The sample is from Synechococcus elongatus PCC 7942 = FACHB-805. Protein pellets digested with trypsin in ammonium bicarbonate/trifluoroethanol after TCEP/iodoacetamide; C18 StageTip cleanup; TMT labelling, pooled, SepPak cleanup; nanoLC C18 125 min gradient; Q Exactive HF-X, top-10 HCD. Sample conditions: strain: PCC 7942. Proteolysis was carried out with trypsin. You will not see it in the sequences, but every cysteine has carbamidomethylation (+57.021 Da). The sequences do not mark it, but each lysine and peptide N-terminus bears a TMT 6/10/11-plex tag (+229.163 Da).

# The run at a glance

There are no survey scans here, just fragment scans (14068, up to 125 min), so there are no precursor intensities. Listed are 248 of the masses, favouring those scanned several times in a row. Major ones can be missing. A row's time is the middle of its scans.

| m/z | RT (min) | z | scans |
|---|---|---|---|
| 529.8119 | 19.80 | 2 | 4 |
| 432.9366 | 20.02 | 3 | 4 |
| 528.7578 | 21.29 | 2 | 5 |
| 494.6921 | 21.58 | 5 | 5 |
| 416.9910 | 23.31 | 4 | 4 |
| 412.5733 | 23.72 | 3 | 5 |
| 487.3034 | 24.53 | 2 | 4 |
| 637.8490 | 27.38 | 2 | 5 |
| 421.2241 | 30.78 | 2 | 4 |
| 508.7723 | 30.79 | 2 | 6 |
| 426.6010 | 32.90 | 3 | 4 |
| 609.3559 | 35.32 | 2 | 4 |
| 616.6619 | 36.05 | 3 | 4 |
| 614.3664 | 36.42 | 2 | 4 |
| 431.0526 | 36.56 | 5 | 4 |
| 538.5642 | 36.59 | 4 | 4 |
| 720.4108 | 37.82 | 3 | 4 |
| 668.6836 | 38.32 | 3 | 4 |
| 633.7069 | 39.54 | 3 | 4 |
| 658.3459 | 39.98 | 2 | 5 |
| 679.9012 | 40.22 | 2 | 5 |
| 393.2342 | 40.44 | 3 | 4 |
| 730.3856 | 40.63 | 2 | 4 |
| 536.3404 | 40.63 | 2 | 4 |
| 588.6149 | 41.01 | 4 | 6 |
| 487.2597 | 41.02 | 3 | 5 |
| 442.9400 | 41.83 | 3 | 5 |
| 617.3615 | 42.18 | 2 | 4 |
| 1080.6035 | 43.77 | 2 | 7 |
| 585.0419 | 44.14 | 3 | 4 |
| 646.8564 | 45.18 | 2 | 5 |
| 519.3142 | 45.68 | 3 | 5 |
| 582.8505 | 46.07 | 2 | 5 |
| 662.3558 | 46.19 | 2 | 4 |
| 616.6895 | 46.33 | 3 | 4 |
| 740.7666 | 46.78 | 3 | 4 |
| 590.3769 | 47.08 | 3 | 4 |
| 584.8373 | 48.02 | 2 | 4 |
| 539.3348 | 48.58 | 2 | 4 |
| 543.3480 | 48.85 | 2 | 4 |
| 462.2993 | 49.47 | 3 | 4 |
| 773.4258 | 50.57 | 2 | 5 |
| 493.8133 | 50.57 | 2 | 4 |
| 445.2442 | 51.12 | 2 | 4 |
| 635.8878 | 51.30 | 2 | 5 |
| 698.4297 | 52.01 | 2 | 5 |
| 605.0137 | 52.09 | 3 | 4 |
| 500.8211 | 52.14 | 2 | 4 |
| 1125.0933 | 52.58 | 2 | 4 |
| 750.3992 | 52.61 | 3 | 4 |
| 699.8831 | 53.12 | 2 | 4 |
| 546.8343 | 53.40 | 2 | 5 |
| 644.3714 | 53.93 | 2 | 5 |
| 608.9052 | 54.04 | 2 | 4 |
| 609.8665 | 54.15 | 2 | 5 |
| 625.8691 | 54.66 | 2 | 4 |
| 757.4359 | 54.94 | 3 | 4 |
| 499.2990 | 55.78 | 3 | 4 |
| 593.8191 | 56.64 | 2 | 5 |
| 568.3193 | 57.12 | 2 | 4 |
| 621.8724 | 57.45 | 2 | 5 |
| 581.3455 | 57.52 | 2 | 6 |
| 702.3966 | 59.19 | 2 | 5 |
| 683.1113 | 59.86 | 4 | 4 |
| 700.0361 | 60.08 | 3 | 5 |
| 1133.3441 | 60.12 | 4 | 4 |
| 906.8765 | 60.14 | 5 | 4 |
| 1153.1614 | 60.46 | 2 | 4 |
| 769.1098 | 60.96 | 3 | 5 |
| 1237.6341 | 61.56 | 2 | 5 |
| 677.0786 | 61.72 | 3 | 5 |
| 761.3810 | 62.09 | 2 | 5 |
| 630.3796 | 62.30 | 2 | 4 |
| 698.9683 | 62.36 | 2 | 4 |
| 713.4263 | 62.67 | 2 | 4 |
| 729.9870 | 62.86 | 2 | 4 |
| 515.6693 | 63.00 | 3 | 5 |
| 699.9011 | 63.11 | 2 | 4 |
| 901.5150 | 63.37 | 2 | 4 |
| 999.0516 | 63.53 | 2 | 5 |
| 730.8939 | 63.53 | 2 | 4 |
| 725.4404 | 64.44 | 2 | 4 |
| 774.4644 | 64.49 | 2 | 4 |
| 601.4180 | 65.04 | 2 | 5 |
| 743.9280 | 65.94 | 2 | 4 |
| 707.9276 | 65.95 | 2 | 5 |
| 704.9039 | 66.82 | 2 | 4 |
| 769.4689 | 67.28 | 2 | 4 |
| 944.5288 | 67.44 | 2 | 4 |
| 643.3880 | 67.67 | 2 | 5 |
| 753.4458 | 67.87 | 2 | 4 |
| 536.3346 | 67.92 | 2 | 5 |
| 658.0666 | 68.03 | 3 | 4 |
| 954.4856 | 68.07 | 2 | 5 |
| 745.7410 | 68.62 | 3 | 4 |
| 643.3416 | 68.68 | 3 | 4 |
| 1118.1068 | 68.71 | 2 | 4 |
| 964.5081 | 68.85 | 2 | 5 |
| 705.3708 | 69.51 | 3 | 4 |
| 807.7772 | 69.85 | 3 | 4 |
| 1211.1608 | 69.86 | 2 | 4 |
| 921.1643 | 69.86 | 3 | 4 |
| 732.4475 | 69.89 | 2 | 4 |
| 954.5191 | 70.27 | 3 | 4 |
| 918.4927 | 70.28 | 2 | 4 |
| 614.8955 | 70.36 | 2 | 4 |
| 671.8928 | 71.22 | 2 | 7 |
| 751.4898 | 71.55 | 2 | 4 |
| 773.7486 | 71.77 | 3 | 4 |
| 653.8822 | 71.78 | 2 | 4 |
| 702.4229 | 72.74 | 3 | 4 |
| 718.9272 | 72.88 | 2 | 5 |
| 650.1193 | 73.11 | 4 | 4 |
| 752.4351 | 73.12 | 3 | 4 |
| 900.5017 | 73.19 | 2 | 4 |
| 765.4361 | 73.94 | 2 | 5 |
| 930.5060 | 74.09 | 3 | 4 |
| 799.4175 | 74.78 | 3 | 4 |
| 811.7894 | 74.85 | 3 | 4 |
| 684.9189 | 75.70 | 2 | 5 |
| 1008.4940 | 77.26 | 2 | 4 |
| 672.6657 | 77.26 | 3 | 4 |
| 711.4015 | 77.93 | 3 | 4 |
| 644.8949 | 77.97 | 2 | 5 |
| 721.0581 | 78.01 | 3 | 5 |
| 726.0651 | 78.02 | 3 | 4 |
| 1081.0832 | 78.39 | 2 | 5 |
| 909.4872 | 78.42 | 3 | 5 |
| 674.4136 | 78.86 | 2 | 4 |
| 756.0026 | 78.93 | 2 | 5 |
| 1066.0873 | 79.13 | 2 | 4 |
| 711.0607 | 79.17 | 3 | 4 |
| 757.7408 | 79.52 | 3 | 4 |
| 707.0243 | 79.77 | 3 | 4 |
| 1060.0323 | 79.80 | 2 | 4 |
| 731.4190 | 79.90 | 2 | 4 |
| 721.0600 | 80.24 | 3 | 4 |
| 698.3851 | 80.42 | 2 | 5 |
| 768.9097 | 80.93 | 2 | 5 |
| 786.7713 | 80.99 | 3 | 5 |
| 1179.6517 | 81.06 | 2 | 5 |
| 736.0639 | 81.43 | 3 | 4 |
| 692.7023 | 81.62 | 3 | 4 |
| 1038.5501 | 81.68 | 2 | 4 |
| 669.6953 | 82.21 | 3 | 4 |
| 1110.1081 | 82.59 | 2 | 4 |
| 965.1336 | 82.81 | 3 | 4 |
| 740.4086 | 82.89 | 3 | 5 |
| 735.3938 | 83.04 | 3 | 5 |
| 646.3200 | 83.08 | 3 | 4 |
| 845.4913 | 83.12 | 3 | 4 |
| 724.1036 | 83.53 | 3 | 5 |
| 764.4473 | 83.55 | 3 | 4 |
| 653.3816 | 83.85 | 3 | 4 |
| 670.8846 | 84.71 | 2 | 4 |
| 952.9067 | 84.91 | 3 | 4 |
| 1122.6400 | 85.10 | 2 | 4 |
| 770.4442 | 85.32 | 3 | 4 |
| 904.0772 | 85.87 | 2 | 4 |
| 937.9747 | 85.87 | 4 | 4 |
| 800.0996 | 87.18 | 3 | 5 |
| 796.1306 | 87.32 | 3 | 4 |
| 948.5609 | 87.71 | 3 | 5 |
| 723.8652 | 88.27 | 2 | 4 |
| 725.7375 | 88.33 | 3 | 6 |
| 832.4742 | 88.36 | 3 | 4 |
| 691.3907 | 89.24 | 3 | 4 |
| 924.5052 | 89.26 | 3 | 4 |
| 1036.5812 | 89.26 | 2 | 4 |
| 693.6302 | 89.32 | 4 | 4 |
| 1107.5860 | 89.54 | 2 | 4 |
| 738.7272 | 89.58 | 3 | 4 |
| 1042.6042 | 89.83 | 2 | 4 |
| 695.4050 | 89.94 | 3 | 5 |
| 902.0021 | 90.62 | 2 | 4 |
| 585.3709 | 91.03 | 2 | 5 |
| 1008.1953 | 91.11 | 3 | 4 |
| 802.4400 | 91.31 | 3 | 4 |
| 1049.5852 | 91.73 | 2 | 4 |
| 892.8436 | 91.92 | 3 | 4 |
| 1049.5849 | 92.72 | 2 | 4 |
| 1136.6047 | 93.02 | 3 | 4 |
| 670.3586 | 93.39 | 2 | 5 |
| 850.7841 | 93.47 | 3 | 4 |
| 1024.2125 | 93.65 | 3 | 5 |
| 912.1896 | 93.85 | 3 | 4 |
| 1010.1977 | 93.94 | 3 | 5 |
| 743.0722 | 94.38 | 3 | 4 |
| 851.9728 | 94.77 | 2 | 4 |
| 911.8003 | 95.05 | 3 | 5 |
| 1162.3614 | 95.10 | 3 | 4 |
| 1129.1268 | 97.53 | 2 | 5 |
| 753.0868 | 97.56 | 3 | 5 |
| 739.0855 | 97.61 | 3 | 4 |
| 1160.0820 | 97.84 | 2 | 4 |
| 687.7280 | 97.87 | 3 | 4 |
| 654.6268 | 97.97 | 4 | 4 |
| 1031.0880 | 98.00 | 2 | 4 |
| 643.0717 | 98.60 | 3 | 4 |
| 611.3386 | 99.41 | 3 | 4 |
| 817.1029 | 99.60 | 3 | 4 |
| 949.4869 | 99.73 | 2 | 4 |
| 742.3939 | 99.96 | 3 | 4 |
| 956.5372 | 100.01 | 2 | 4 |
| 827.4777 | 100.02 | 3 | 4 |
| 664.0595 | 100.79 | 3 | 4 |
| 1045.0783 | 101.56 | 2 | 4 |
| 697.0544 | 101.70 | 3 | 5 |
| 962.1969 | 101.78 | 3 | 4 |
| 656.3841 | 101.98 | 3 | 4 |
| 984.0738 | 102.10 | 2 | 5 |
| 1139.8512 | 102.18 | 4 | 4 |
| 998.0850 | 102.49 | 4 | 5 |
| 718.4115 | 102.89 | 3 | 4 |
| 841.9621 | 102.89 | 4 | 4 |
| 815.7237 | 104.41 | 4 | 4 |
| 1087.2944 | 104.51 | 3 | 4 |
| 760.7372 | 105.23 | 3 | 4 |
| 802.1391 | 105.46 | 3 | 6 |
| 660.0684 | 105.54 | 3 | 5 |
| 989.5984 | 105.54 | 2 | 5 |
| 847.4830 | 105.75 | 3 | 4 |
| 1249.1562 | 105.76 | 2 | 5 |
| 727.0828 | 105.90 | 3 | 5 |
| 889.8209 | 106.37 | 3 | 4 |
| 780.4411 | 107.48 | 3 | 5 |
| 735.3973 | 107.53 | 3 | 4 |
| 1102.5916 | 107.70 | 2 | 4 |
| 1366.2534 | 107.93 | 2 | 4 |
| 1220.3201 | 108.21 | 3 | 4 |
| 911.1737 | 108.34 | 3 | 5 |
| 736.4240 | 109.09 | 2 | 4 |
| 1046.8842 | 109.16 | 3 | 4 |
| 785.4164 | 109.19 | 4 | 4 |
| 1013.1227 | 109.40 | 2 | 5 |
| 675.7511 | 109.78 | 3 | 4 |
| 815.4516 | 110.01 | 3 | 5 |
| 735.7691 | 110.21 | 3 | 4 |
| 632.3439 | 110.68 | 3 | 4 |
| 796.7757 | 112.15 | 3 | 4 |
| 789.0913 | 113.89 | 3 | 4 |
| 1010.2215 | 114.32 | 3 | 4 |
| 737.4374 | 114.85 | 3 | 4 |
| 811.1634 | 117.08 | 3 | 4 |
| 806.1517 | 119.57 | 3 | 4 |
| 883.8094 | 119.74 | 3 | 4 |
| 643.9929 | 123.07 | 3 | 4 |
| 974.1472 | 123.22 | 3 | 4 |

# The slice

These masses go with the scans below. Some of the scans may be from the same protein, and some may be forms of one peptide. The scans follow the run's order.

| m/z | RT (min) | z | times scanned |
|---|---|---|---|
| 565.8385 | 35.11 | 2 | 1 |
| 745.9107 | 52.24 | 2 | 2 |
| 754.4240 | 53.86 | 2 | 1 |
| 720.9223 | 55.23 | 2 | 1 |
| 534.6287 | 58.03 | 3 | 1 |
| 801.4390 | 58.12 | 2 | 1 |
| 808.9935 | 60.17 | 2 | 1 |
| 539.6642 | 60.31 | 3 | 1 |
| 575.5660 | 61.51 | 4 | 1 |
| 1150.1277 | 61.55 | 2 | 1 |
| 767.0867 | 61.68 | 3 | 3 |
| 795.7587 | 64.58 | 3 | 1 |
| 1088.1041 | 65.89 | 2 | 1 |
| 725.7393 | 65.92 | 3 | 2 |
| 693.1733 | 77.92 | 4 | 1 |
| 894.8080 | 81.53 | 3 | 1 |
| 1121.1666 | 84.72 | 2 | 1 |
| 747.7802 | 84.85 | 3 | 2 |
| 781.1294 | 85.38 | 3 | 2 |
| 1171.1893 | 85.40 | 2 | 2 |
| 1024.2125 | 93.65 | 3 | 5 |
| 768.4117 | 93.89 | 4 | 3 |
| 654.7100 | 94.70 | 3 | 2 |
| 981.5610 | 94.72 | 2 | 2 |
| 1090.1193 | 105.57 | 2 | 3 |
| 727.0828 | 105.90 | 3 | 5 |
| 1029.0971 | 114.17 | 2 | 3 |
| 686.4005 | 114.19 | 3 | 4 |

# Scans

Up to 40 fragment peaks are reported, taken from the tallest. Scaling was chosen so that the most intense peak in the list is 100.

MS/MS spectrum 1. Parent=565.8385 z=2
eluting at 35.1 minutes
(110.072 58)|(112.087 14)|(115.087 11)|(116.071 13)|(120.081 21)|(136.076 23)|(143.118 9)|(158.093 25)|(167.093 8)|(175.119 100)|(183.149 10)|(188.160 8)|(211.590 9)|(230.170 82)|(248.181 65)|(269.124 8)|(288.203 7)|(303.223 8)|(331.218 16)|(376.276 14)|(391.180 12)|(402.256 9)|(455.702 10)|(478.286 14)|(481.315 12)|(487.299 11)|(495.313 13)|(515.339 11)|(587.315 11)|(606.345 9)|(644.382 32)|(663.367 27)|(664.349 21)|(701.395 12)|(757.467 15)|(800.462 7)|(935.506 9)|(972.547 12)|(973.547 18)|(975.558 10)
First choice: TALELAQR (prob. 99%)
Protein: Metallo-beta-lactamase domain-containing protein (Synpcc7942_0805, Q31Q32)
Peak assignments: 112.087 = imm. R-NH3; 158.093 = y1-NH3; 175.119 = y1; 230.170 = tag ion; 303.223 = a1; 331.218 = b1; 402.256 = b2; 487.299 = y4; 515.339 = b3; 644.382 = b4; 757.467 = b5; 800.462 = y7

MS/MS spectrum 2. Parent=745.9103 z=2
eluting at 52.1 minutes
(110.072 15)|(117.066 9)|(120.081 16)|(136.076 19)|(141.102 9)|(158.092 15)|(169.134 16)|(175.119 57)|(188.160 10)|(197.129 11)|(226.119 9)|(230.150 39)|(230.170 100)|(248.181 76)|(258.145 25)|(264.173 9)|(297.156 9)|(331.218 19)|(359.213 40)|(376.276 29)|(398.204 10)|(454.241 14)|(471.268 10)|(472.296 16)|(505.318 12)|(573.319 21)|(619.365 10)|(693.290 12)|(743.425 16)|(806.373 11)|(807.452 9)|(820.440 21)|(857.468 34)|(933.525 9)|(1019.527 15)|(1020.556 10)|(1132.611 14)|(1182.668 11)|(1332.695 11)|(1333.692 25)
First choice: EIFSNLSPAQR (prob. 99%)
Protein: Acetyl-coenzyme A carboxylase carboxyl transferase subunit alpha (accA, Q54766)
Peak assignments: 120.081 = imm. F; 158.092 = y1-NH3; 175.119 = y1; 230.170 = tag ion; 297.156 = int PAQ; 331.218 = a1; 359.213 = b1; 454.241 = y4-NH3; 471.268 = y4; 472.296 = b2; 619.365 = b3; 820.440 = b5; 933.525 = b6; 1019.527 = y9; 1020.556 = b7; 1132.611 = y10

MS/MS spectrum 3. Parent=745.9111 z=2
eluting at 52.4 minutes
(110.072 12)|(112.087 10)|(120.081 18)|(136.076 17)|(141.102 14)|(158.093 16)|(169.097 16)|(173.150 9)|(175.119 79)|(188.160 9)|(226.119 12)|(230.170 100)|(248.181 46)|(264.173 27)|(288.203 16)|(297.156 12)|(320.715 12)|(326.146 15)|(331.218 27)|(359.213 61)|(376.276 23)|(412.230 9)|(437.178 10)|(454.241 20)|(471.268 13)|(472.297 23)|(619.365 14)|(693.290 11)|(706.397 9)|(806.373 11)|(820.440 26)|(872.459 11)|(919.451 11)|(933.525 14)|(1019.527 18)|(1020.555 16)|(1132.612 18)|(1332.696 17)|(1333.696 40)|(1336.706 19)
The same precursor as scan 2 and at about the same time. The peaks in common include that scan's b3, b5, b6, b7, y1, y4, y9 and y10.
First choice: EIFSNLSPAQR (prob. 99%)
Protein: Acetyl-coenzyme A carboxylase carboxyl transferase subunit alpha (accA, Q54766)
Peak assignments: 112.087 = imm. R-NH3; 120.081 = imm. F; 141.102 = int PA-CO; 158.093 = y1-NH3; 169.097 = int PA; 175.119 = y1; 230.170 = tag ion; 297.156 = int PAQ; 331.218 = a1; 359.213 = b1; 454.241 = y4-NH3; 471.268 = y4; 472.297 = b2; 619.365 = b3; 706.397 = b4; 820.440 = b5; 872.459 = y8; 933.525 = b6; 1019.527 = y9; 1020.555 = b7; 1132.612 = y10

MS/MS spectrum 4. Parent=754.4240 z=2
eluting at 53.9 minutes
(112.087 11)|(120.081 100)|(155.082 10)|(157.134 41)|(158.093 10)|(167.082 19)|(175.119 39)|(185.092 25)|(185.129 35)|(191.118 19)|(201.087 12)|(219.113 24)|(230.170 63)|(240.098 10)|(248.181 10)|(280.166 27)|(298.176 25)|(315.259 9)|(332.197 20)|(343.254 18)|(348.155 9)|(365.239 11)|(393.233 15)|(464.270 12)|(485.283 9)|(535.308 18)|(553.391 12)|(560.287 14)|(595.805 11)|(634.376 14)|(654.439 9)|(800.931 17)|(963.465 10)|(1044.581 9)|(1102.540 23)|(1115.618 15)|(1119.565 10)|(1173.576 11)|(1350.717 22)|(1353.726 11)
First choice: YAAVSQLSNLGR (prob. 90%)
Protein: PBS lyase HEAT-like repeat (nblB, Q9Z3G5)
Peak assignments: 112.087 = imm. R-NH3; 158.093 = y1-NH3; 175.119 = y1; 230.170 = tag ion; 365.239 = a1; 393.233 = b1; 464.270 = b2; 535.308 = b3; 634.376 = b4; 1044.581 = y10; 1115.618 = y11

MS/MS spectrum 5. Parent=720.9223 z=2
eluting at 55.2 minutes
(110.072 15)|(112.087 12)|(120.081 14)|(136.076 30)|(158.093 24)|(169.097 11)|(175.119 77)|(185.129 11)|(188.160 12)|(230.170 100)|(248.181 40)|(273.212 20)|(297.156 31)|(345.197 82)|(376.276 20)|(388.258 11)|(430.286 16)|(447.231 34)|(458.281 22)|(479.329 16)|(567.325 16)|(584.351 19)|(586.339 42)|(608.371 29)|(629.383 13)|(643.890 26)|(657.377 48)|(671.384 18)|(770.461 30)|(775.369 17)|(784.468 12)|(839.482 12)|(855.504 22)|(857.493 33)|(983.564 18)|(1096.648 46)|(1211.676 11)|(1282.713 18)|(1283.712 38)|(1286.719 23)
First choice: DLQALSPAQLR (prob. 99%)
Protein: Acetyl-coenzyme A carboxylase carboxyl transferase subunit alpha (accA, Q54766)
Peak assignments: 112.087 = imm. R-NH3; 158.093 = y1-NH3; 169.097 = int PA; 175.119 = y1; 185.129 = int AL; 230.170 = tag ion; 297.156 = int PAQ; 345.197 = b1; 430.286 = a2; 458.281 = b2; 567.325 = y5-NH3; 584.351 = y5; 586.339 = b3; 629.383 = a4; 657.377 = b4; 671.384 = y6; 770.461 = b5; 784.468 = y7; 839.482 = b6-H2O; 855.504 = y8; 857.493 = b6; 983.564 = y9; 1096.648 = y10

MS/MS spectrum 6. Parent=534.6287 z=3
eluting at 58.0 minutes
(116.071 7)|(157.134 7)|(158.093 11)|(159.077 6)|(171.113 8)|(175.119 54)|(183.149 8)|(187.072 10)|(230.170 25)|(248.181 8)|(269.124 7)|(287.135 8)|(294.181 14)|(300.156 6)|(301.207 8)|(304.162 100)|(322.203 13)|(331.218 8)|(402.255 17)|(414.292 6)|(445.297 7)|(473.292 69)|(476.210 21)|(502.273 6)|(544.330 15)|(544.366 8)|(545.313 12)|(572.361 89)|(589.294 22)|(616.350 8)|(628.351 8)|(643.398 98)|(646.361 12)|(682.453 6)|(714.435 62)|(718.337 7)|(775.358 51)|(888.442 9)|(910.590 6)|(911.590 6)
First choice: TAAVAALGELGDER (prob. 99%)
Protein: PBS lyase HEAT-like repeat (nblB, Q9Z3G5)
Peak assignments: 158.093 = y1-NH3; 159.077 = int GE-CO; 171.113 = int AV; 175.119 = y1; 187.072 = int GE; 230.170 = tag ion; 287.135 = y2-NH3; 300.156 = int LGE; 304.162 = y2; 331.218 = b1; 402.255 = b2; 445.297 = a3; 473.292 = b3; 476.210 = y4; 544.366 = a4; 572.361 = b4; 589.294 = y5; 643.398 = b5; 714.435 = b6; 718.337 = y6; 775.358 = y7; 888.442 = y8

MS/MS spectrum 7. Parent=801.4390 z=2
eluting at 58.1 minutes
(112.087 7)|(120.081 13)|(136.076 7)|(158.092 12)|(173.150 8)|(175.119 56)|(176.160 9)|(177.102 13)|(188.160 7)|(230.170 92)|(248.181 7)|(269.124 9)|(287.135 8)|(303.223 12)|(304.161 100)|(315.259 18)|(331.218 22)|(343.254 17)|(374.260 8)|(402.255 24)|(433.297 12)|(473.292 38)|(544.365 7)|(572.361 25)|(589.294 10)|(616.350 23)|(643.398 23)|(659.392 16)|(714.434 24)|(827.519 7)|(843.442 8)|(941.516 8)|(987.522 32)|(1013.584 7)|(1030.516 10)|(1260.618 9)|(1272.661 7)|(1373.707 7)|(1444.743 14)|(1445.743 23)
Same neutral mass as scan 6, at another charge and at about the same time. Shared peaks include that scan's b2, b3, b4, b5, b6, y1, y2 and y5.
First choice: TAAVAALGELGDER (prob. 99%)
Protein: PBS lyase HEAT-like repeat (nblB, Q9Z3G5)
Peak assignments: 112.087 = imm. R-NH3; 158.092 = y1-NH3; 175.119 = y1; 230.170 = tag ion; 287.135 = y2-NH3; 303.223 = a1; 304.161 = y2; 331.218 = b1; 374.260 = a2; 402.255 = b2; 473.292 = b3; 544.365 = a4; 572.361 = b4; 589.294 = y5; 643.398 = b5; 714.434 = b6; 827.519 = b7; 1013.584 = b9; 1030.516 = y10

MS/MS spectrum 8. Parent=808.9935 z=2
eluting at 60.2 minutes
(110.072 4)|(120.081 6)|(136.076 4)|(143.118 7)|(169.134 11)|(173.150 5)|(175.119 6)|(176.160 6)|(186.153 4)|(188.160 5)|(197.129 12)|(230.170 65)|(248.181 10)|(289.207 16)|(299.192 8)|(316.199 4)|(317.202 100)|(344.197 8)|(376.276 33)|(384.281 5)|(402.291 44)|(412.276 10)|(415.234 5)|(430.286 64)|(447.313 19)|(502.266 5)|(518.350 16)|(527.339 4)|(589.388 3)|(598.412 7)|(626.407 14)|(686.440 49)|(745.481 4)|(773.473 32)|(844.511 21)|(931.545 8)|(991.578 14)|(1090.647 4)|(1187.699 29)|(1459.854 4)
First choice: SIPVFASPAAAK (prob. 99%)
Protein: Metallo-beta-lactamase domain-containing protein (Synpcc7942_0805, Q31Q32)
Peak assignments: 120.081 = imm. F; 169.134 = int PV-CO; 197.129 = int PV; 230.170 = tag ion; 289.207 = a1; 317.202 = b1; 344.197 = int PVF; 376.276 = y1; 402.291 = a2; 412.276 = b2-H2O; 415.234 = int PVFA; 430.286 = b2; 447.313 = y2; 502.266 = int PVFAS; 518.350 = y3; 527.339 = b3; 589.388 = y4; 598.412 = a4; 626.407 = b4; 686.440 = y5; 745.481 = a5; 773.473 = b5; 844.511 = b6; 931.545 = b7; 991.578 = y8; 1090.647 = y9; 1187.699 = y10

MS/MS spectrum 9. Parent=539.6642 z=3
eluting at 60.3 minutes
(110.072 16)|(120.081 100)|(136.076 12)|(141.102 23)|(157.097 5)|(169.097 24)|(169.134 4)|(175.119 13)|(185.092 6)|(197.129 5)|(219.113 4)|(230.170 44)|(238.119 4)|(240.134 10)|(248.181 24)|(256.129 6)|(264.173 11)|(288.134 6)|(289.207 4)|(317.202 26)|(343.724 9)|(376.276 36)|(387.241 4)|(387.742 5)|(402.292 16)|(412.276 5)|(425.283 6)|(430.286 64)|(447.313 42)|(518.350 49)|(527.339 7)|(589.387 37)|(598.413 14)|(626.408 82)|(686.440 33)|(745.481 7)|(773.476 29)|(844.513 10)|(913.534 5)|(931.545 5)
The same neutral mass as scan 8, at another charge and at about the same time. Recurring here: that scan's b5, b6, b7, y1, y2, y3, y4 and y5.
First choice: SIPVFASPAAAK (prob. 99%)
Protein: Metallo-beta-lactamase domain-containing protein (Synpcc7942_0805, Q31Q32)
Peak assignments: 120.081 = imm. F; 141.102 = int PA-CO; 157.097 = int SP-CO; 169.097 = int PA; 169.134 = int PV-CO; 185.092 = int SP; 197.129 = int PV; 219.113 = int FA; 230.170 = tag ion; 238.119 = int ASP-H2O; 240.134 = int PAA; 256.129 = int ASP; 289.207 = a1; 317.202 = b1; 343.724 = y5^2+; 376.276 = y1; 387.241 = y6^2+; 402.292 = a2; 412.276 = b2-H2O; 430.286 = b2; 447.313 = y2; 518.350 = y3; 527.339 = b3; 589.387 = y4; 598.413 = a4; 626.408 = b4; 686.440 = y5; 745.481 = a5; 773.476 = b5; 844.513 = b6; 913.534 = b7-H2O; 931.545 = b7

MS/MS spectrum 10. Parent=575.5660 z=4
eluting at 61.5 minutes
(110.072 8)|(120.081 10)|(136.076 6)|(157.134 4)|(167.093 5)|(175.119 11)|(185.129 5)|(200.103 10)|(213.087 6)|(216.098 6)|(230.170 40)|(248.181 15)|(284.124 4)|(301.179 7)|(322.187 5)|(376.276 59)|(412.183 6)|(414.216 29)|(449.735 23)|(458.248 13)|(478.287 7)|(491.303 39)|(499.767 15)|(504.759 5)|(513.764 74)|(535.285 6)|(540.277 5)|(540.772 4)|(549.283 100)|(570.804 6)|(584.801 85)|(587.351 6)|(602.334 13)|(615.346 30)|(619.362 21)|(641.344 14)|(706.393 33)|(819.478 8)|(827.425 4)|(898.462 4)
First choice: FTHPDAQAALAQLSQDK (prob. 99%)
Protein: PBS lyase HEAT-like repeat (nblB, Q9Z3G5)
Peak assignments: 110.072 = imm. H; 120.081 = imm. F; 157.134 = int AL-CO; 185.129 = int AL; 200.103 = int AQ; 213.087 = int PD; 216.098 = int SQ; 230.170 = tag ion; 284.124 = int PDA; 301.179 = y3-H2O^2+; 376.276 = y1; 412.183 = int PDAQ; 414.216 = b5^2+; 449.735 = b6^2+; 478.287 = b2; 491.303 = y2; 504.759 = b7-H2O^2+; 513.764 = b7^2+; 540.277 = b8-H2O^2+; 540.772 = b8-NH3^2+; 549.283 = b8^2+; 584.801 = b9^2+; 587.351 = a3; 602.334 = y3-NH3; 615.346 = b3; 619.362 = y3; 641.344 = b10^2+; 706.393 = y4; 819.478 = y5; 827.425 = b5; 898.462 = b6

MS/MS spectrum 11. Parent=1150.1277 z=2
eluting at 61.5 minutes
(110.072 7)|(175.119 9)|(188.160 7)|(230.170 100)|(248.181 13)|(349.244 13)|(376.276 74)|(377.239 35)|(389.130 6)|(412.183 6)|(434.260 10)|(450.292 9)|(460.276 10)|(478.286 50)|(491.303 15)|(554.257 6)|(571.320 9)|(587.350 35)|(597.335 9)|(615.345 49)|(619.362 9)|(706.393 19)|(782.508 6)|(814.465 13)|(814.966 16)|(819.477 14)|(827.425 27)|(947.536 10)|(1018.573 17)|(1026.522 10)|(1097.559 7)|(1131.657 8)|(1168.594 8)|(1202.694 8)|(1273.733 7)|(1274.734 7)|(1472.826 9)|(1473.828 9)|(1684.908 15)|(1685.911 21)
Same neutral mass as scan 10, at another charge and at about the same time. Shared peaks include scan 10's b2, b3, b5, y1, y2, y3, y4 and y5.
First choice: FTHPDAQAALAQLSQDK (prob. 99%)
Protein: PBS lyase HEAT-like repeat (nblB, Q9Z3G5)
Peak assignments: 110.072 = imm. H; 230.170 = tag ion; 349.244 = a1; 376.276 = y1; 377.239 = b1; 412.183 = int PDAQ; 450.292 = a2; 460.276 = b2-H2O; 478.286 = b2; 491.303 = y2; 554.257 = int PDAQAA; 587.350 = a3; 597.335 = b3-H2O; 615.345 = b3; 619.362 = y3; 706.393 = y4; 819.477 = y5; 827.425 = b5; 947.536 = y6; 1018.573 = y7; 1026.522 = b7; 1097.559 = b8; 1131.657 = y8; 1168.594 = b9; 1202.694 = y9; 1273.733 = y10; 1274.734 = y10 isotope; 1472.826 = y12; 1473.828 = y12 isotope; 1684.908 = y14; 1685.911 = y14 isotope

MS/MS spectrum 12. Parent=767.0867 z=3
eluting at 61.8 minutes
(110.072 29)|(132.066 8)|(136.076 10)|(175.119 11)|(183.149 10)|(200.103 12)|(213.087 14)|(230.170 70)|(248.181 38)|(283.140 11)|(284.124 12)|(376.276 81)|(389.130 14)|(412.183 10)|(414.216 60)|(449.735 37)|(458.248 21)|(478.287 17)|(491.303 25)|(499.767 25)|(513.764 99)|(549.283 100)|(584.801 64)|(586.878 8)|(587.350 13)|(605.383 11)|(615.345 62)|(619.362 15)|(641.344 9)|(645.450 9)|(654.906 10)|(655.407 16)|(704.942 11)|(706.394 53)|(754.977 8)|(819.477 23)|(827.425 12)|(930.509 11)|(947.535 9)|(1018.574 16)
Same neutral mass as scan 11, in a different charge state and at about the same time. The peaks in common include that scan's b5, y1, y2, y3, y4, y5, y6 and y7.
First choice: FTHPDAQAALAQLSQDK (prob. 99%)
Protein: PBS lyase HEAT-like repeat (nblB, Q9Z3G5)
Peak assignments: 110.072 = imm. H; 200.103 = int AQ; 213.087 = int PD; 230.170 = tag ion; 284.124 = int PDA; 376.276 = y1; 412.183 = int PDAQ; 414.216 = b5^2+; 449.735 = b6^2+; 478.287 = b2; 491.303 = y2; 513.764 = b7^2+; 549.283 = b8^2+; 584.801 = b9^2+; 587.350 = a3; 615.345 = b3; 619.362 = y3; 641.344 = b10^2+; 706.394 = y4; 819.477 = y5; 827.425 = b5; 930.509 = y6-NH3; 947.535 = y6; 1018.574 = y7

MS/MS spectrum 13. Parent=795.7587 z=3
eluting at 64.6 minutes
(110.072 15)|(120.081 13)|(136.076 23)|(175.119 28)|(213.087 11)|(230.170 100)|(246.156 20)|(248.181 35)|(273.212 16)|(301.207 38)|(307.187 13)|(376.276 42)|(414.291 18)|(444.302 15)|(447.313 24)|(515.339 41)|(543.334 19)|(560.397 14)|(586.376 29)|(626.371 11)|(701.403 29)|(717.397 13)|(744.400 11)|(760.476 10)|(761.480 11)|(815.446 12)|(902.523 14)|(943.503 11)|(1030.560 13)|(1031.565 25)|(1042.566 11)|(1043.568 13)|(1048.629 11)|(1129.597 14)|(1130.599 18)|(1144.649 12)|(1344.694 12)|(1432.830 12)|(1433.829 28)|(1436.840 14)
First choice: TLAADNQVDVSGQIQQLEAR (prob. 99%)
Protein: Acetyl-coenzyme A carboxylase carboxyl transferase subunit alpha (accA, Q54766)
Peak assignments: 175.119 = y1; 230.170 = tag ion; 246.156 = y2; 444.302 = b2; 515.339 = b3; 586.376 = b4; 701.403 = b5; 744.400 = y6; 815.446 = b6; 943.503 = b7; 1042.566 = b8; 1043.568 = b8 isotope; 1129.597 = y10; 1130.599 = y10 isotope

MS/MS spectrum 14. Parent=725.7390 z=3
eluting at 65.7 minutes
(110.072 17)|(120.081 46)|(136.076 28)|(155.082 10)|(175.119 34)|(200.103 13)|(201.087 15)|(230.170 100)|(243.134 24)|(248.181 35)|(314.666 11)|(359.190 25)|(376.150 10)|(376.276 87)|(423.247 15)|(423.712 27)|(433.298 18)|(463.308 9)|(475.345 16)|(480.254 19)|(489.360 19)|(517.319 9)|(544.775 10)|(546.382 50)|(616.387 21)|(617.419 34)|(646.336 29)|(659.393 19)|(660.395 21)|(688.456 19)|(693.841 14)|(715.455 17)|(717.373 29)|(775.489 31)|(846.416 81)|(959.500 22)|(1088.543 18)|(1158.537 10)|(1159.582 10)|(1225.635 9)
First choice: GSGSQAELEAQLSAAGLK (prob. 99%)
Protein: Metallo-beta-lactamase domain-containing protein (Synpcc7942_0805, Q31Q32)
Peak assignments: 200.103 = int QA; 201.087 = int AE; 230.170 = tag ion; 243.134 = int EL; 376.276 = y1; 489.360 = y2; 546.382 = y3; 617.419 = y4; 646.336 = b5; 688.456 = y5; 717.373 = b6; 775.489 = y6; 846.416 = b7; 959.500 = b8; 1088.543 = b9; 1159.582 = b10

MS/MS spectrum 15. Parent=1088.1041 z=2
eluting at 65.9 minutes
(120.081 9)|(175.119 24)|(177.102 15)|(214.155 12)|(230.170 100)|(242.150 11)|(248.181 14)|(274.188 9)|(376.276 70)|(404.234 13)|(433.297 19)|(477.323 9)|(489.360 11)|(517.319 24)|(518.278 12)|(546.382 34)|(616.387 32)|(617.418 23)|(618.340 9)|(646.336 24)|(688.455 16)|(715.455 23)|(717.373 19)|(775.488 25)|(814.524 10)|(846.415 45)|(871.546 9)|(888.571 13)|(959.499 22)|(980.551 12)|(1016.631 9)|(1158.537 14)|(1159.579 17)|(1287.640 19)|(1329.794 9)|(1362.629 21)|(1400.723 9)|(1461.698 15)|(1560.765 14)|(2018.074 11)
Same neutral mass as scan 14, in a different charge state and at about the same time. Shared peaks include scan 14's b8, b10, y1, y2, y3, y4, y5 and y6.
First choice: GSGSQAELEAQLSAAGLK (prob. 99%)
Protein: Metallo-beta-lactamase domain-containing protein (Synpcc7942_0805, Q31Q32)
Peak assignments: 214.155 = int QL-CO; 230.170 = tag ion; 242.150 = int QL; 376.276 = y1; 489.360 = y2; 518.278 = b4; 546.382 = y3; 617.418 = y4; 618.340 = a5; 646.336 = b5; 688.455 = y5; 717.373 = b6; 775.488 = y6; 846.415 = b7; 871.546 = y7-NH3; 888.571 = y7; 959.499 = b8; 1016.631 = y8; 1159.579 = b10; 1287.640 = b11; 1329.794 = y11; 1400.723 = b12

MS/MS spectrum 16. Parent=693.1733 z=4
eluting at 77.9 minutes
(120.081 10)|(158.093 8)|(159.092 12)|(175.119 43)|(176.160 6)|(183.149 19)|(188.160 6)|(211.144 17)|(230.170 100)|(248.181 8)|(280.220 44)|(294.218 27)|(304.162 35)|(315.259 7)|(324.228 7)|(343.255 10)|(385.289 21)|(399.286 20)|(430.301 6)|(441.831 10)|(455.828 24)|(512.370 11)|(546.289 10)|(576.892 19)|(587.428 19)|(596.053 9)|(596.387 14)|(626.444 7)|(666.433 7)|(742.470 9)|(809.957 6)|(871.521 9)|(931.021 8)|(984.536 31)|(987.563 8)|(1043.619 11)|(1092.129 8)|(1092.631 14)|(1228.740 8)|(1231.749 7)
First choice: KPILLEFEKPLVELEER (prob. 99%)
Protein: Acetyl-coenzyme A carboxylase carboxyl transferase subunit alpha (accA, Q54766)
Peak assignments: 120.081 = imm. F; 158.093 = y1-NH3; 175.119 = y1; 183.149 = int PI-CO; 211.144 = int PI; 230.170 = tag ion; 294.218 = b1^2+; 304.162 = y2; 324.228 = int PIL; 399.286 = b3^2+; 455.828 = b4^2+; 512.370 = b5^2+; 546.289 = y4; 576.892 = b6^2+; 587.428 = b1; 596.053 = b9^3+; 596.387 = b9^3+ isotope; 984.536 = y8; 1092.129 = y16^2+; 1092.631 = y16^2+ isotope

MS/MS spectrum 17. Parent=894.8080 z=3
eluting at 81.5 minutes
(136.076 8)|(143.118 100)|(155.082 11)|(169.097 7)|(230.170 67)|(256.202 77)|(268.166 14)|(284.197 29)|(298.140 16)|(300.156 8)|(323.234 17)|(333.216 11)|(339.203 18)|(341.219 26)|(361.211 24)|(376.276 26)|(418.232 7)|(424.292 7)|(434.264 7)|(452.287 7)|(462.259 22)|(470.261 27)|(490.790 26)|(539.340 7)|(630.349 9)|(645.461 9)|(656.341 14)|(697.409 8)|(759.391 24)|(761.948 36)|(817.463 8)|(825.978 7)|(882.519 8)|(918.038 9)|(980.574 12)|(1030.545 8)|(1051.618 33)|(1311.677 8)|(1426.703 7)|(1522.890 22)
First choice: MTPAEISALLDSEDYGDRLK (prob. 99%)
Protein: PBS lyase HEAT-like repeat (nblB, Q9Z3G5)
Peak assignments: 136.076 = imm. Y; 230.170 = tag ion; 298.140 = int PAE; 323.234 = y3^2+; 333.216 = a1; 361.211 = b1; 376.276 = y1; 434.264 = a2; 462.259 = b2; 490.790 = y6^2+; 630.349 = b4; 645.461 = y3; 656.341 = y9^2+; 759.391 = b5; 980.574 = y6; 1030.545 = b8; 1311.677 = y9; 1426.703 = y10

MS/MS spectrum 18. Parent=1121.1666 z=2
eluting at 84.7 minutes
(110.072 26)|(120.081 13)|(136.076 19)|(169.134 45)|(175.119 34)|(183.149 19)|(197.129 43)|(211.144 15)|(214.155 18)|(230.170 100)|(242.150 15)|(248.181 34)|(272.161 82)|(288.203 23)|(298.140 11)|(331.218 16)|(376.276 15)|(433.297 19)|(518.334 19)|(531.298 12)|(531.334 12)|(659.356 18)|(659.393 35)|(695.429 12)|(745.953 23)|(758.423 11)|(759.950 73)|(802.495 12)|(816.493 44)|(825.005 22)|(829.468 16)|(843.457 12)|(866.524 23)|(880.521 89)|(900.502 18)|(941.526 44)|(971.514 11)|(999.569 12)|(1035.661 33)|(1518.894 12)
First choice: TSIFKPSLGELQPLPVG (prob. 99%)
Protein: Metallo-beta-lactamase domain-containing protein (Synpcc7942_0805, Q31Q32)
Peak assignments: 120.081 = imm. F; 230.170 = tag ion; 272.161 = y3; 331.218 = b1; 531.334 = b3; 695.429 = b9^2+; 759.950 = b10^2+; 816.493 = b11^2+; 880.521 = b12^2+; 1035.661 = b5; 1518.894 = b10

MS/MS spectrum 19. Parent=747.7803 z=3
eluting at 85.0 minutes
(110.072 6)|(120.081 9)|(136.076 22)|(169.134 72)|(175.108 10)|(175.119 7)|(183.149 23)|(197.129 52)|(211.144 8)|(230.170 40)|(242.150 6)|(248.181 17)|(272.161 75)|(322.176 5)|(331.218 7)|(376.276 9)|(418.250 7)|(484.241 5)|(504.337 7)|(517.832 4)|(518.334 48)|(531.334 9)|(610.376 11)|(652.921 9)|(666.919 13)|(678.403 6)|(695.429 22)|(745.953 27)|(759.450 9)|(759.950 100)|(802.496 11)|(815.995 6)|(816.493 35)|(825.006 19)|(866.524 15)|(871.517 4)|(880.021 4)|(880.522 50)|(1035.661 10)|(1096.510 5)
The same neutral mass as scan 18, in a different charge state and at about the same time. Recurring here: that scan's b1, b3, b5, b9^2+, b10^2+, b11^2+, b12^2+ and y3.
First choice: TSIFKPSLGELQPLPVG (prob. 99%)
Protein: Metallo-beta-lactamase domain-containing protein (Synpcc7942_0805, Q31Q32)
Peak assignments: 120.081 = imm. F; 169.134 = int PV-CO; 175.108 = y2; 183.149 = int PL-CO; 197.129 = int PV; 211.144 = int PL; 230.170 = tag ion; 242.150 = int LQ; 272.161 = y3; 331.218 = b1; 418.250 = b2; 484.241 = int PSLGE; 518.334 = b5^2+; 531.334 = b3; 610.376 = b7^2+; 666.919 = b8^2+; 678.403 = b4; 695.429 = b9^2+; 759.950 = b10^2+; 816.493 = b11^2+; 871.517 = b12-H2O^2+; 880.522 = b12^2+; 1035.661 = b5

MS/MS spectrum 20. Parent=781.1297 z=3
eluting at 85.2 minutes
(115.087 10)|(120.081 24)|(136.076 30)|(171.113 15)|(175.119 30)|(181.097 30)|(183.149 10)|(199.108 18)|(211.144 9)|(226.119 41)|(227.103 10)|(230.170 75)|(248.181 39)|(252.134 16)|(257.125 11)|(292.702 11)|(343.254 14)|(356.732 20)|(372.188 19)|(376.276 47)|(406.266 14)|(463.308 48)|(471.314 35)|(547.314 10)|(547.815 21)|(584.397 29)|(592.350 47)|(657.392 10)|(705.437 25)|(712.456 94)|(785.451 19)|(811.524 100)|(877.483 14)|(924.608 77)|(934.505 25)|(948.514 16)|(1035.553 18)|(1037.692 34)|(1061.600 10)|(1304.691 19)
First choice: LQLQVLLPTATGGDIESK (prob. 99%)
Protein: Metallo-beta-lactamase domain-containing protein (Synpcc7942_0805, Q31Q32)
Peak assignments: 171.113 = int PT-CO; 181.097 = int PT-H2O; 183.149 = int LP-CO; 199.108 = int PT; 211.144 = int LP; 230.170 = tag ion; 343.254 = b1; 376.276 = y1; 463.308 = y2; 471.314 = b2; 584.397 = b3; 592.350 = y3; 705.437 = y4; 712.456 = b4; 811.524 = b5; 877.483 = y6; 924.608 = b6; 934.505 = y7; 1035.553 = y8; 1037.692 = b7; 1304.691 = y11

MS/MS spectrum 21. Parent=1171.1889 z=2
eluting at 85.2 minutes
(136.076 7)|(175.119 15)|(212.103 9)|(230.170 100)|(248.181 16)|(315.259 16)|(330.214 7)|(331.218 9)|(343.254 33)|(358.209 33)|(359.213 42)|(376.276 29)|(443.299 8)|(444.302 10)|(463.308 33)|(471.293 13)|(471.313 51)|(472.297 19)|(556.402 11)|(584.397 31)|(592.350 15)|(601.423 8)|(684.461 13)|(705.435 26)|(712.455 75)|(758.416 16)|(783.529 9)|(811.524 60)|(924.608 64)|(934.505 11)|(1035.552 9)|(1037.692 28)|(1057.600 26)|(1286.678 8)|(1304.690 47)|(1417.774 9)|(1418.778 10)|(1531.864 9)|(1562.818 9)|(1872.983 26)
Same neutral mass as scan 20, in a different charge state and at about the same time. Recurring here: scan 20's b7, y1, y2, y3, y4, y7, y8 and y11.
First choice: LQLQVLLPTATGGDIESK (prob. 99%)
Protein: Metallo-beta-lactamase domain-containing protein (Synpcc7942_0805, Q31Q32)
Peak assignments: 230.170 = tag ion; 315.259 = a1; 343.254 = b1; 376.276 = y1; 463.308 = y2; 471.313 = b2; 556.402 = a3; 584.397 = b3; 592.350 = y3; 684.461 = a4; 705.435 = y4; 712.455 = b4; 783.529 = a5; 811.524 = b5; 924.608 = b6; 934.505 = y7; 1035.552 = y8; 1037.692 = b7; 1286.678 = y11-H2O; 1304.690 = y11; 1417.774 = y12; 1418.778 = y12 isotope

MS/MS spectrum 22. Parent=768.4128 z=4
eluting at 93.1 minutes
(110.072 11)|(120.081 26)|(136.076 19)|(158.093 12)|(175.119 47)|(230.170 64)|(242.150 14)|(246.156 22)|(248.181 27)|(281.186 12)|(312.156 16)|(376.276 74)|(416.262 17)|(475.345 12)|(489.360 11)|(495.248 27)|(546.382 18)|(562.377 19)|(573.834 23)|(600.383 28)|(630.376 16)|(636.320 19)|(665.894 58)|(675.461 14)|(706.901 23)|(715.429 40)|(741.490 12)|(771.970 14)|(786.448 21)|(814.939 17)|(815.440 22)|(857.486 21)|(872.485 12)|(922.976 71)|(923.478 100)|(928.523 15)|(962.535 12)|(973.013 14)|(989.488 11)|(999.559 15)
First choice: TILLDRLENDSETDVQAAAADALGALR (prob. 90%)
Protein: PBS lyase HEAT-like repeat (nblB, Q9Z3G5)
Peak assignments: 158.093 = y1-NH3; 175.119 = y1; 230.170 = tag ion; 242.150 = int ALG; 416.262 = y4; 600.383 = y6; 706.901 = b10^2+; 786.448 = y8; 814.939 = b12^2+; 815.440 = b12^2+ isotope; 857.486 = y9; 922.976 = b14^2+; 923.478 = b14^2+ isotope; 928.523 = y10; 999.559 = y11

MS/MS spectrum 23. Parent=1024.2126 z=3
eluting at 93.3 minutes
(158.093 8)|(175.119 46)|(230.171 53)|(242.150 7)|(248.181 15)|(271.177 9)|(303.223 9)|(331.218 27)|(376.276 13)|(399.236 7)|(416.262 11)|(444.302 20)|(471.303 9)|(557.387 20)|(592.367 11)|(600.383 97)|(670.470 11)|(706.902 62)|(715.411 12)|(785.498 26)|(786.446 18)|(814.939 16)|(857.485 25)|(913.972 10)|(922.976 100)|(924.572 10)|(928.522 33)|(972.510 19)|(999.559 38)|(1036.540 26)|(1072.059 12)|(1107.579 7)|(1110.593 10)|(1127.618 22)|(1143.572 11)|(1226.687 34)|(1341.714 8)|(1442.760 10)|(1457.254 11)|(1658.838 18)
Same neutral mass as scan 22, in a different charge state and at about the same time. Recurring here: scan 22's b14^2+, y1, y4, y6, y8, y9, y10 and y11.
First choice: TILLDRLENDSETDVQAAAADALGALR (prob. 99%)
Protein: PBS lyase HEAT-like repeat (nblB, Q9Z3G5)
Peak assignments: 158.093 = y1-NH3; 175.119 = y1; 230.171 = tag ion; 242.150 = int ALG; 271.177 = y2-NH3; 303.223 = a1; 331.218 = b1; 399.236 = y4-NH3; 416.262 = y4; 444.302 = b2; 471.303 = b6^2+; 557.387 = b3; 592.367 = b8^2+; 600.383 = y6; 670.470 = b4; 706.902 = b10^2+; 715.411 = y7; 785.498 = b5; 786.446 = y8; 814.939 = b12^2+; 857.485 = y9; 913.972 = b14-H2O^2+; 922.976 = b14^2+; 924.572 = b6-NH3; 928.522 = y10; 972.510 = b15^2+; 999.559 = y11; 1036.540 = b16^2+; 1072.059 = b17^2+; 1107.579 = b18^2+; 1110.593 = y12-NH3; 1127.618 = y12; 1143.572 = y22^2+; 1226.687 = y13; 1341.714 = y14; 1442.760 = y15; 1658.838 = y17

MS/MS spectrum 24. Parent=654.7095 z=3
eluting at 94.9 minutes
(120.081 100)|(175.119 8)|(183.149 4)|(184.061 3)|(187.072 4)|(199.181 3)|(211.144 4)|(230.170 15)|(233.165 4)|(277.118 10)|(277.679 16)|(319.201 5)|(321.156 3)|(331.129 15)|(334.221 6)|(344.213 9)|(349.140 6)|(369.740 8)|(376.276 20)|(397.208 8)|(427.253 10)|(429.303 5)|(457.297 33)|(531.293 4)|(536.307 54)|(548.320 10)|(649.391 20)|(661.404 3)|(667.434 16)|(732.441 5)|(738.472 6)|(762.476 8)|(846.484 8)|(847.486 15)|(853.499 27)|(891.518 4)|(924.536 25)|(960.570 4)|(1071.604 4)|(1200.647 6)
First choice: NLPLADAFELICK (prob. 99%)
Protein: PBS lyase HEAT-like repeat (nblB, Q9Z3G5)
Peak assignments: 120.081 = imm. F; 183.149 = int LP-CO; 187.072 = int AD; 211.144 = int LP; 230.170 = tag ion; 277.118 = int FE; 344.213 = b1; 376.276 = y1; 397.208 = int PLAD; 429.303 = a2; 457.297 = b2; 536.307 = y2; 649.391 = y3; 667.434 = b4; 738.472 = b5; 762.476 = y4; 853.499 = b6; 891.518 = y5; 924.536 = b7; 1071.604 = b8; 1200.647 = b9

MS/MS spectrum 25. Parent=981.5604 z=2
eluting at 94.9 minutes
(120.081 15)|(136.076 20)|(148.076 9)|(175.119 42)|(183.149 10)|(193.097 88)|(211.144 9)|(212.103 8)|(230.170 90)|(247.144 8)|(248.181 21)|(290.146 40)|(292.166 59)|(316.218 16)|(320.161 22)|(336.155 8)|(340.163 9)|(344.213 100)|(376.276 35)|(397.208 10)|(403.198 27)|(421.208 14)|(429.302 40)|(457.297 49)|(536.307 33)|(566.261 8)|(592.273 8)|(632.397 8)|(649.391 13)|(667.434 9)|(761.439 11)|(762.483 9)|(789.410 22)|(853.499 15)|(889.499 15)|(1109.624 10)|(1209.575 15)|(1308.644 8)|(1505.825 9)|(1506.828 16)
The same neutral mass as scan 24, in a different charge state and at about the same time. The peaks in common include scan 24's b1, b2, b4, b6, y1, y2, y3 and y4.
First choice: NLPLADAFELICK (prob. 99%)
Protein: PBS lyase HEAT-like repeat (nblB, Q9Z3G5)
Peak assignments: 120.081 = imm. F; 230.170 = tag ion; 316.218 = a1; 344.213 = b1; 376.276 = y1; 397.208 = int PLAD; 429.302 = a2; 457.297 = b2; 536.307 = y2; 649.391 = y3; 667.434 = b4; 762.483 = y4; 853.499 = b6; 1109.624 = y7; 1505.825 = y11; 1506.828 = y11 isotope

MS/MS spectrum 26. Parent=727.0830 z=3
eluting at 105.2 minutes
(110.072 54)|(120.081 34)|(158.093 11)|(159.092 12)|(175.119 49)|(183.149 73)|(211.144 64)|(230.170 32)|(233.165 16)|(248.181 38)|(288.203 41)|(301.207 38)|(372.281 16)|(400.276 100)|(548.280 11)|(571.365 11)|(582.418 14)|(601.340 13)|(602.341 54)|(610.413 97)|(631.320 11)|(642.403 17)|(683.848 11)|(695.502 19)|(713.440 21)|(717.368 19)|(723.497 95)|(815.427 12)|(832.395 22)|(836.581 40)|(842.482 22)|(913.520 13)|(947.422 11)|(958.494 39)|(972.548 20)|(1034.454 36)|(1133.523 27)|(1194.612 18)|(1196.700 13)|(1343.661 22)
First choice: AVPLLLPLVSDDDWQIR (prob. 99%)
Protein: PBS lyase HEAT-like repeat (nblB, Q9Z3G5)
Peak assignments: 158.093 = y1-NH3; 159.092 = imm. W; 175.119 = y1; 183.149 = int PL-CO; 211.144 = int PL; 230.170 = tag ion; 288.203 = y2; 301.207 = b1; 372.281 = a2; 400.276 = b2; 582.418 = a4; 602.341 = y4; 610.413 = b4; 695.502 = a5; 717.368 = y5; 723.497 = b5; 832.395 = y6; 836.581 = b6; 947.422 = y7; 1034.454 = y8; 1133.523 = y9; 1343.661 = y11

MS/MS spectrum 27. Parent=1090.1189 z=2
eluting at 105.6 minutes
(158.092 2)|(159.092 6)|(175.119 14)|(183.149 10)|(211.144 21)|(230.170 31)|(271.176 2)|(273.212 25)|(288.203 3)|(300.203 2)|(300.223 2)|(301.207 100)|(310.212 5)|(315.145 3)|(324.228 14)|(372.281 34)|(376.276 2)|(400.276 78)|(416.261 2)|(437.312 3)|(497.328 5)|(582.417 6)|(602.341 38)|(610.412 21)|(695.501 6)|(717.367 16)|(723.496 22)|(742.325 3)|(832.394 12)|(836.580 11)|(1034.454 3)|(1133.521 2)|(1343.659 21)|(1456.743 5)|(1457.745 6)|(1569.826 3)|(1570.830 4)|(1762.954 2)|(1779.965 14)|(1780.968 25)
The same neutral mass as scan 26, at another charge and at about the same time. The peaks in common include scan 26's y1, y2, y4, y5, y6, y8, y9 and y11.
First choice: AVPLLLPLVSDDDWQIR (prob. 99%)
Protein: PBS lyase HEAT-like repeat (nblB, Q9Z3G5)
Peak assignments: 158.092 = y1-NH3; 159.092 = imm. W; 175.119 = y1; 183.149 = int PL-CO; 211.144 = int PL; 230.170 = tag ion; 271.176 = y2-NH3; 273.212 = a1; 288.203 = y2; 301.207 = b1; 310.212 = int VPL; 315.145 = int WQ; 324.228 = int PLL; 372.281 = a2; 400.276 = b2; 416.261 = y3; 437.312 = int PLLL; 497.328 = b3; 582.417 = a4; 602.341 = y4; 610.412 = b4; 695.501 = a5; 717.367 = y5; 723.496 = b5; 832.394 = y6; 836.580 = b6; 1034.454 = y8; 1133.521 = y9; 1343.659 = y11; 1456.743 = y12; 1457.745 = y12 isotope; 1569.826 = y13; 1570.830 = y13 isotope; 1779.965 = y15; 1780.968 = y15 isotope

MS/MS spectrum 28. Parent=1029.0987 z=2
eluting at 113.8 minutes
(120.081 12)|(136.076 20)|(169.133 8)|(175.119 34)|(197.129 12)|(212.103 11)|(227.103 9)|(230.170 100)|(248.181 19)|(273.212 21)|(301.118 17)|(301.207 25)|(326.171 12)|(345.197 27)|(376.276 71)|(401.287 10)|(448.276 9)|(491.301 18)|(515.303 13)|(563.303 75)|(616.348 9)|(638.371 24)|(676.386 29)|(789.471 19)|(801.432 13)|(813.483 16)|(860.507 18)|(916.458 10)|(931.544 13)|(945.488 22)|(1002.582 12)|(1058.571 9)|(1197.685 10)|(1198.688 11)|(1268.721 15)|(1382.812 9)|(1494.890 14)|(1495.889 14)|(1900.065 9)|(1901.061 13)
First choice: AFDLLAAAIESPVELIR (prob. 99%)
Protein: PBS lyase HEAT-like repeat (nblB, Q9Z3G5)
Peak assignments: 120.081 = imm. F; 169.133 = int PV-CO; 175.119 = y1; 197.129 = int PV; 230.170 = tag ion; 273.212 = a1; 301.207 = b1; 326.171 = int PVE; 401.287 = y3; 448.276 = b2; 563.303 = b3; 676.386 = b4; 789.471 = b5; 813.483 = y7; 860.507 = b6; 931.544 = b7; 1002.582 = b8; 1197.685 = y11; 1198.688 = y11 isotope; 1268.721 = y12; 1494.890 = y14; 1495.889 = y14 isotope

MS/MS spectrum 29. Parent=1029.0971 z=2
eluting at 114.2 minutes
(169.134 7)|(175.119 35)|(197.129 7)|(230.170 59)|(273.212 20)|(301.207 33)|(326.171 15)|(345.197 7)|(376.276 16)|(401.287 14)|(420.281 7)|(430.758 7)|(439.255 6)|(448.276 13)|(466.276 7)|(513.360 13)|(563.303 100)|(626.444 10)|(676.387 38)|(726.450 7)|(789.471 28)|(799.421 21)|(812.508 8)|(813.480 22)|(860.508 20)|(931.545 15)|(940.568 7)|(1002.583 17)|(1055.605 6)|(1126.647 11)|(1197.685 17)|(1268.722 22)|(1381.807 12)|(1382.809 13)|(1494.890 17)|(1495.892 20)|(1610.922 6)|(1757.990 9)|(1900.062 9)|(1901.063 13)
Same precursor as scan 28 and at about the same time. The peaks in common include scan 28's b7, b8, y1, y3, y7, y11, y12 and y14.
First choice: AFDLLAAAIESPVELIR (prob. 99%)
Protein: PBS lyase HEAT-like repeat (nblB, Q9Z3G5)
Peak assignments: 169.134 = int PV-CO; 175.119 = y1; 197.129 = int PV; 230.170 = tag ion; 273.212 = a1; 301.207 = b1; 326.171 = int PVE; 401.287 = y3; 420.281 = a2; 439.255 = int PVEL; 448.276 = b2; 563.303 = b3; 676.387 = b4; 726.450 = y6; 789.471 = b5; 813.480 = y7; 860.508 = b6; 931.545 = b7; 1002.583 = b8; 1055.605 = y9; 1126.647 = y10; 1197.685 = y11; 1268.722 = y12; 1381.807 = y13; 1382.809 = y13 isotope; 1494.890 = y14; 1495.892 = y14 isotope

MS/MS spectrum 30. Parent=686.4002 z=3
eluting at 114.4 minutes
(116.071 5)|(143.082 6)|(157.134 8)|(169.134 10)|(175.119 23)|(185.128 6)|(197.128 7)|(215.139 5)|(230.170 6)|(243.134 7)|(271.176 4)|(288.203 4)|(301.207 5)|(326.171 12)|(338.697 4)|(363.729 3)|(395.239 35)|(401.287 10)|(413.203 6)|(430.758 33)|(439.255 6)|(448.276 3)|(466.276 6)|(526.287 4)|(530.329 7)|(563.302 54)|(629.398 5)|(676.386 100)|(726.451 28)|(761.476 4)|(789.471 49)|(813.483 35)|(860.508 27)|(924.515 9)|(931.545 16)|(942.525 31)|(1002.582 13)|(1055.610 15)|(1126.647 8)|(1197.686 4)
The same neutral mass as scan 29, in a different charge state and at about the same time. Shared peaks include scan 29's b8, y1, y3, y6, y7, y9, y10 and y11.
First choice: AFDLLAAAIESPVELIR (prob. 99%)
Protein: PBS lyase HEAT-like repeat (nblB, Q9Z3G5)
Peak assignments: 143.082 = int AA; 157.134 = int LA-CO; 169.134 = int PV-CO; 175.119 = y1; 185.128 = int LA; 197.128 = int PV; 215.139 = int IE-CO; 230.170 = tag ion; 243.134 = int IE; 271.176 = y2-NH3; 288.203 = y2; 301.207 = b1; 326.171 = int PVE; 363.729 = y6^2+; 401.287 = y3; 413.203 = int ESPV; 439.255 = int PVEL; 448.276 = b2; 530.329 = y4; 563.302 = b3; 629.398 = y5; 676.386 = b4; 726.451 = y6; 761.476 = a5; 789.471 = b5; 813.483 = y7; 860.508 = b6; 924.515 = y8-H2O; 931.545 = b7; 942.525 = y8; 1002.582 = b8; 1055.610 = y9; 1126.647 = y10; 1197.686 = y11

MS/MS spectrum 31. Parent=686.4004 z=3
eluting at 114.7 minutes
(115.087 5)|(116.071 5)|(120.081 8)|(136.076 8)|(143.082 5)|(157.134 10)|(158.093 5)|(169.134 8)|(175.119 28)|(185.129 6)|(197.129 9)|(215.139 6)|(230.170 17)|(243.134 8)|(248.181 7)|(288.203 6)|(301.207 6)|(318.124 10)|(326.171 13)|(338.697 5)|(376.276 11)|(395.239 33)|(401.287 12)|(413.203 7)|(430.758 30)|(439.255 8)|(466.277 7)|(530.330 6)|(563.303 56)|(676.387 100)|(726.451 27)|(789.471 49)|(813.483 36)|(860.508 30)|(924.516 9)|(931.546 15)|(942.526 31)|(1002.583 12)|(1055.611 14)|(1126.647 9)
Same neutral mass as scan 29, in a different charge state. Shared peaks include scan 29's b7, b8, y1, y3, y6, y7, y9 and y10.
First choice: AFDLLAAAIESPVELIR (prob. 99%)
Protein: PBS lyase HEAT-like repeat (nblB, Q9Z3G5)
Peak assignments: 115.087 = int AA-CO; 120.081 = imm. F; 143.082 = int AA; 157.134 = int LA-CO; 158.093 = y1-NH3; 169.134 = int PV-CO; 175.119 = y1; 185.129 = int LA; 197.129 = int PV; 215.139 = int IE-CO; 230.170 = tag ion; 243.134 = int IE; 288.203 = y2; 301.207 = b1; 326.171 = int PVE; 401.287 = y3; 413.203 = int ESPV; 439.255 = int PVEL; 530.330 = y4; 563.303 = b3; 676.387 = b4; 726.451 = y6; 789.471 = b5; 813.483 = y7; 860.508 = b6; 924.516 = y8-H2O; 931.546 = b7; 942.526 = y8; 1002.583 = b8; 1055.611 = y9; 1126.647 = y10

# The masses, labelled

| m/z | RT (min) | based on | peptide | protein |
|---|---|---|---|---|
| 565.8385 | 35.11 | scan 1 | TALELAQR | Metallo-beta-lactamase domain-containing protein (Q31Q32) |
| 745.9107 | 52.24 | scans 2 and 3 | EIFSNLSPAQR | accA |
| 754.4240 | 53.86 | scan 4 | YAAVSQLSNLGR | nblB |
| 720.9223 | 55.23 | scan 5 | DLQALSPAQLR | accA |
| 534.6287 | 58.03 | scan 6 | TAAVAALGELGDER | nblB |
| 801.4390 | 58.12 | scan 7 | TAAVAALGELGDER | nblB |
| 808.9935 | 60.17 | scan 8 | SIPVFASPAAAK | Metallo-beta-lactamase domain-containing protein (Q31Q32) |
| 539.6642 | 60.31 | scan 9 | SIPVFASPAAAK | Metallo-beta-lactamase domain-containing protein (Q31Q32) |
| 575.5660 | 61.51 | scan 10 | FTHPDAQAALAQLSQDK | nblB |
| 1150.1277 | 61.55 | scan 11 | FTHPDAQAALAQLSQDK | nblB |
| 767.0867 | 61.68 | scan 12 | FTHPDAQAALAQLSQDK | nblB |
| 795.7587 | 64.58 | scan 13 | TLAADNQVDVSGQIQQLEAR | accA |
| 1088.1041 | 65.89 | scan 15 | GSGSQAELEAQLSAAGLK | Metallo-beta-lactamase domain-containing protein (Q31Q32) |
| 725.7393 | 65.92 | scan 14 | GSGSQAELEAQLSAAGLK | Metallo-beta-lactamase domain-containing protein (Q31Q32) |
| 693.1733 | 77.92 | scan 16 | KPILLEFEKPLVELEER | accA |
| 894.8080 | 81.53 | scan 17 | MTPAEISALLDSEDYGDRLK | nblB |
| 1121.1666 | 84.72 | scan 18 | TSIFKPSLGELQPLPVG | Metallo-beta-lactamase domain-containing protein (Q31Q32) |
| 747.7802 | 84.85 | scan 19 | TSIFKPSLGELQPLPVG | Metallo-beta-lactamase domain-containing protein (Q31Q32) |
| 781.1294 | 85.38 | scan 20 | LQLQVLLPTATGGDIESK | Metallo-beta-lactamase domain-containing protein (Q31Q32) |
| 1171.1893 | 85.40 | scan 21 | LQLQVLLPTATGGDIESK | Metallo-beta-lactamase domain-containing protein (Q31Q32) |
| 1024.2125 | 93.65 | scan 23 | TILLDRLENDSETDVQAAAADALGALR | nblB |
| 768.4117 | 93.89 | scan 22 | TILLDRLENDSETDVQAAAADALGALR | nblB |
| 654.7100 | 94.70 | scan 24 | NLPLADAFELICK | nblB |
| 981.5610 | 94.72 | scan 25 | NLPLADAFELICK | nblB |
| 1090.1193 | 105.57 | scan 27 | AVPLLLPLVSDDDWQIR | nblB |
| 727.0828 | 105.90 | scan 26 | AVPLLLPLVSDDDWQIR | nblB |
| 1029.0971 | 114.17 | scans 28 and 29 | AFDLLAAAIESPVELIR | nblB |
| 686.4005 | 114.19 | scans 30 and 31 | AFDLLAAAIESPVELIR | nblB |

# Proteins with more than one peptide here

- Scans 1, 8, 9, 14, 15, 18, 19, 20 and 21: 5 peptides of Metallo-beta-lactamase domain-containing protein (Synpcc7942_0805, Q31Q32). These scans cover residues 77-88, 180-205 and 214-248 of its 248 residues.
- Scans 2, 3, 5, 13 and 16: 4 peptides of Acetyl-coenzyme A carboxylase carboxyl transferase subunit alpha (accA, Q54766). These scans cover residues 8-24, 30-49, 56-66 and 299-309 of its 327 residues.
- Scans 4, 6, 7, 10, 11, 12, 17, 22, 23, 24, 25, 26, 27, 28, 29, 30 and 31: 8 peptides of PBS lyase HEAT-like repeat (nblB, Q9Z3G5). These scans cover residues 1-20, 27-39, 50-61, 69-95, 131-178 and 188-204 of its 219 residues.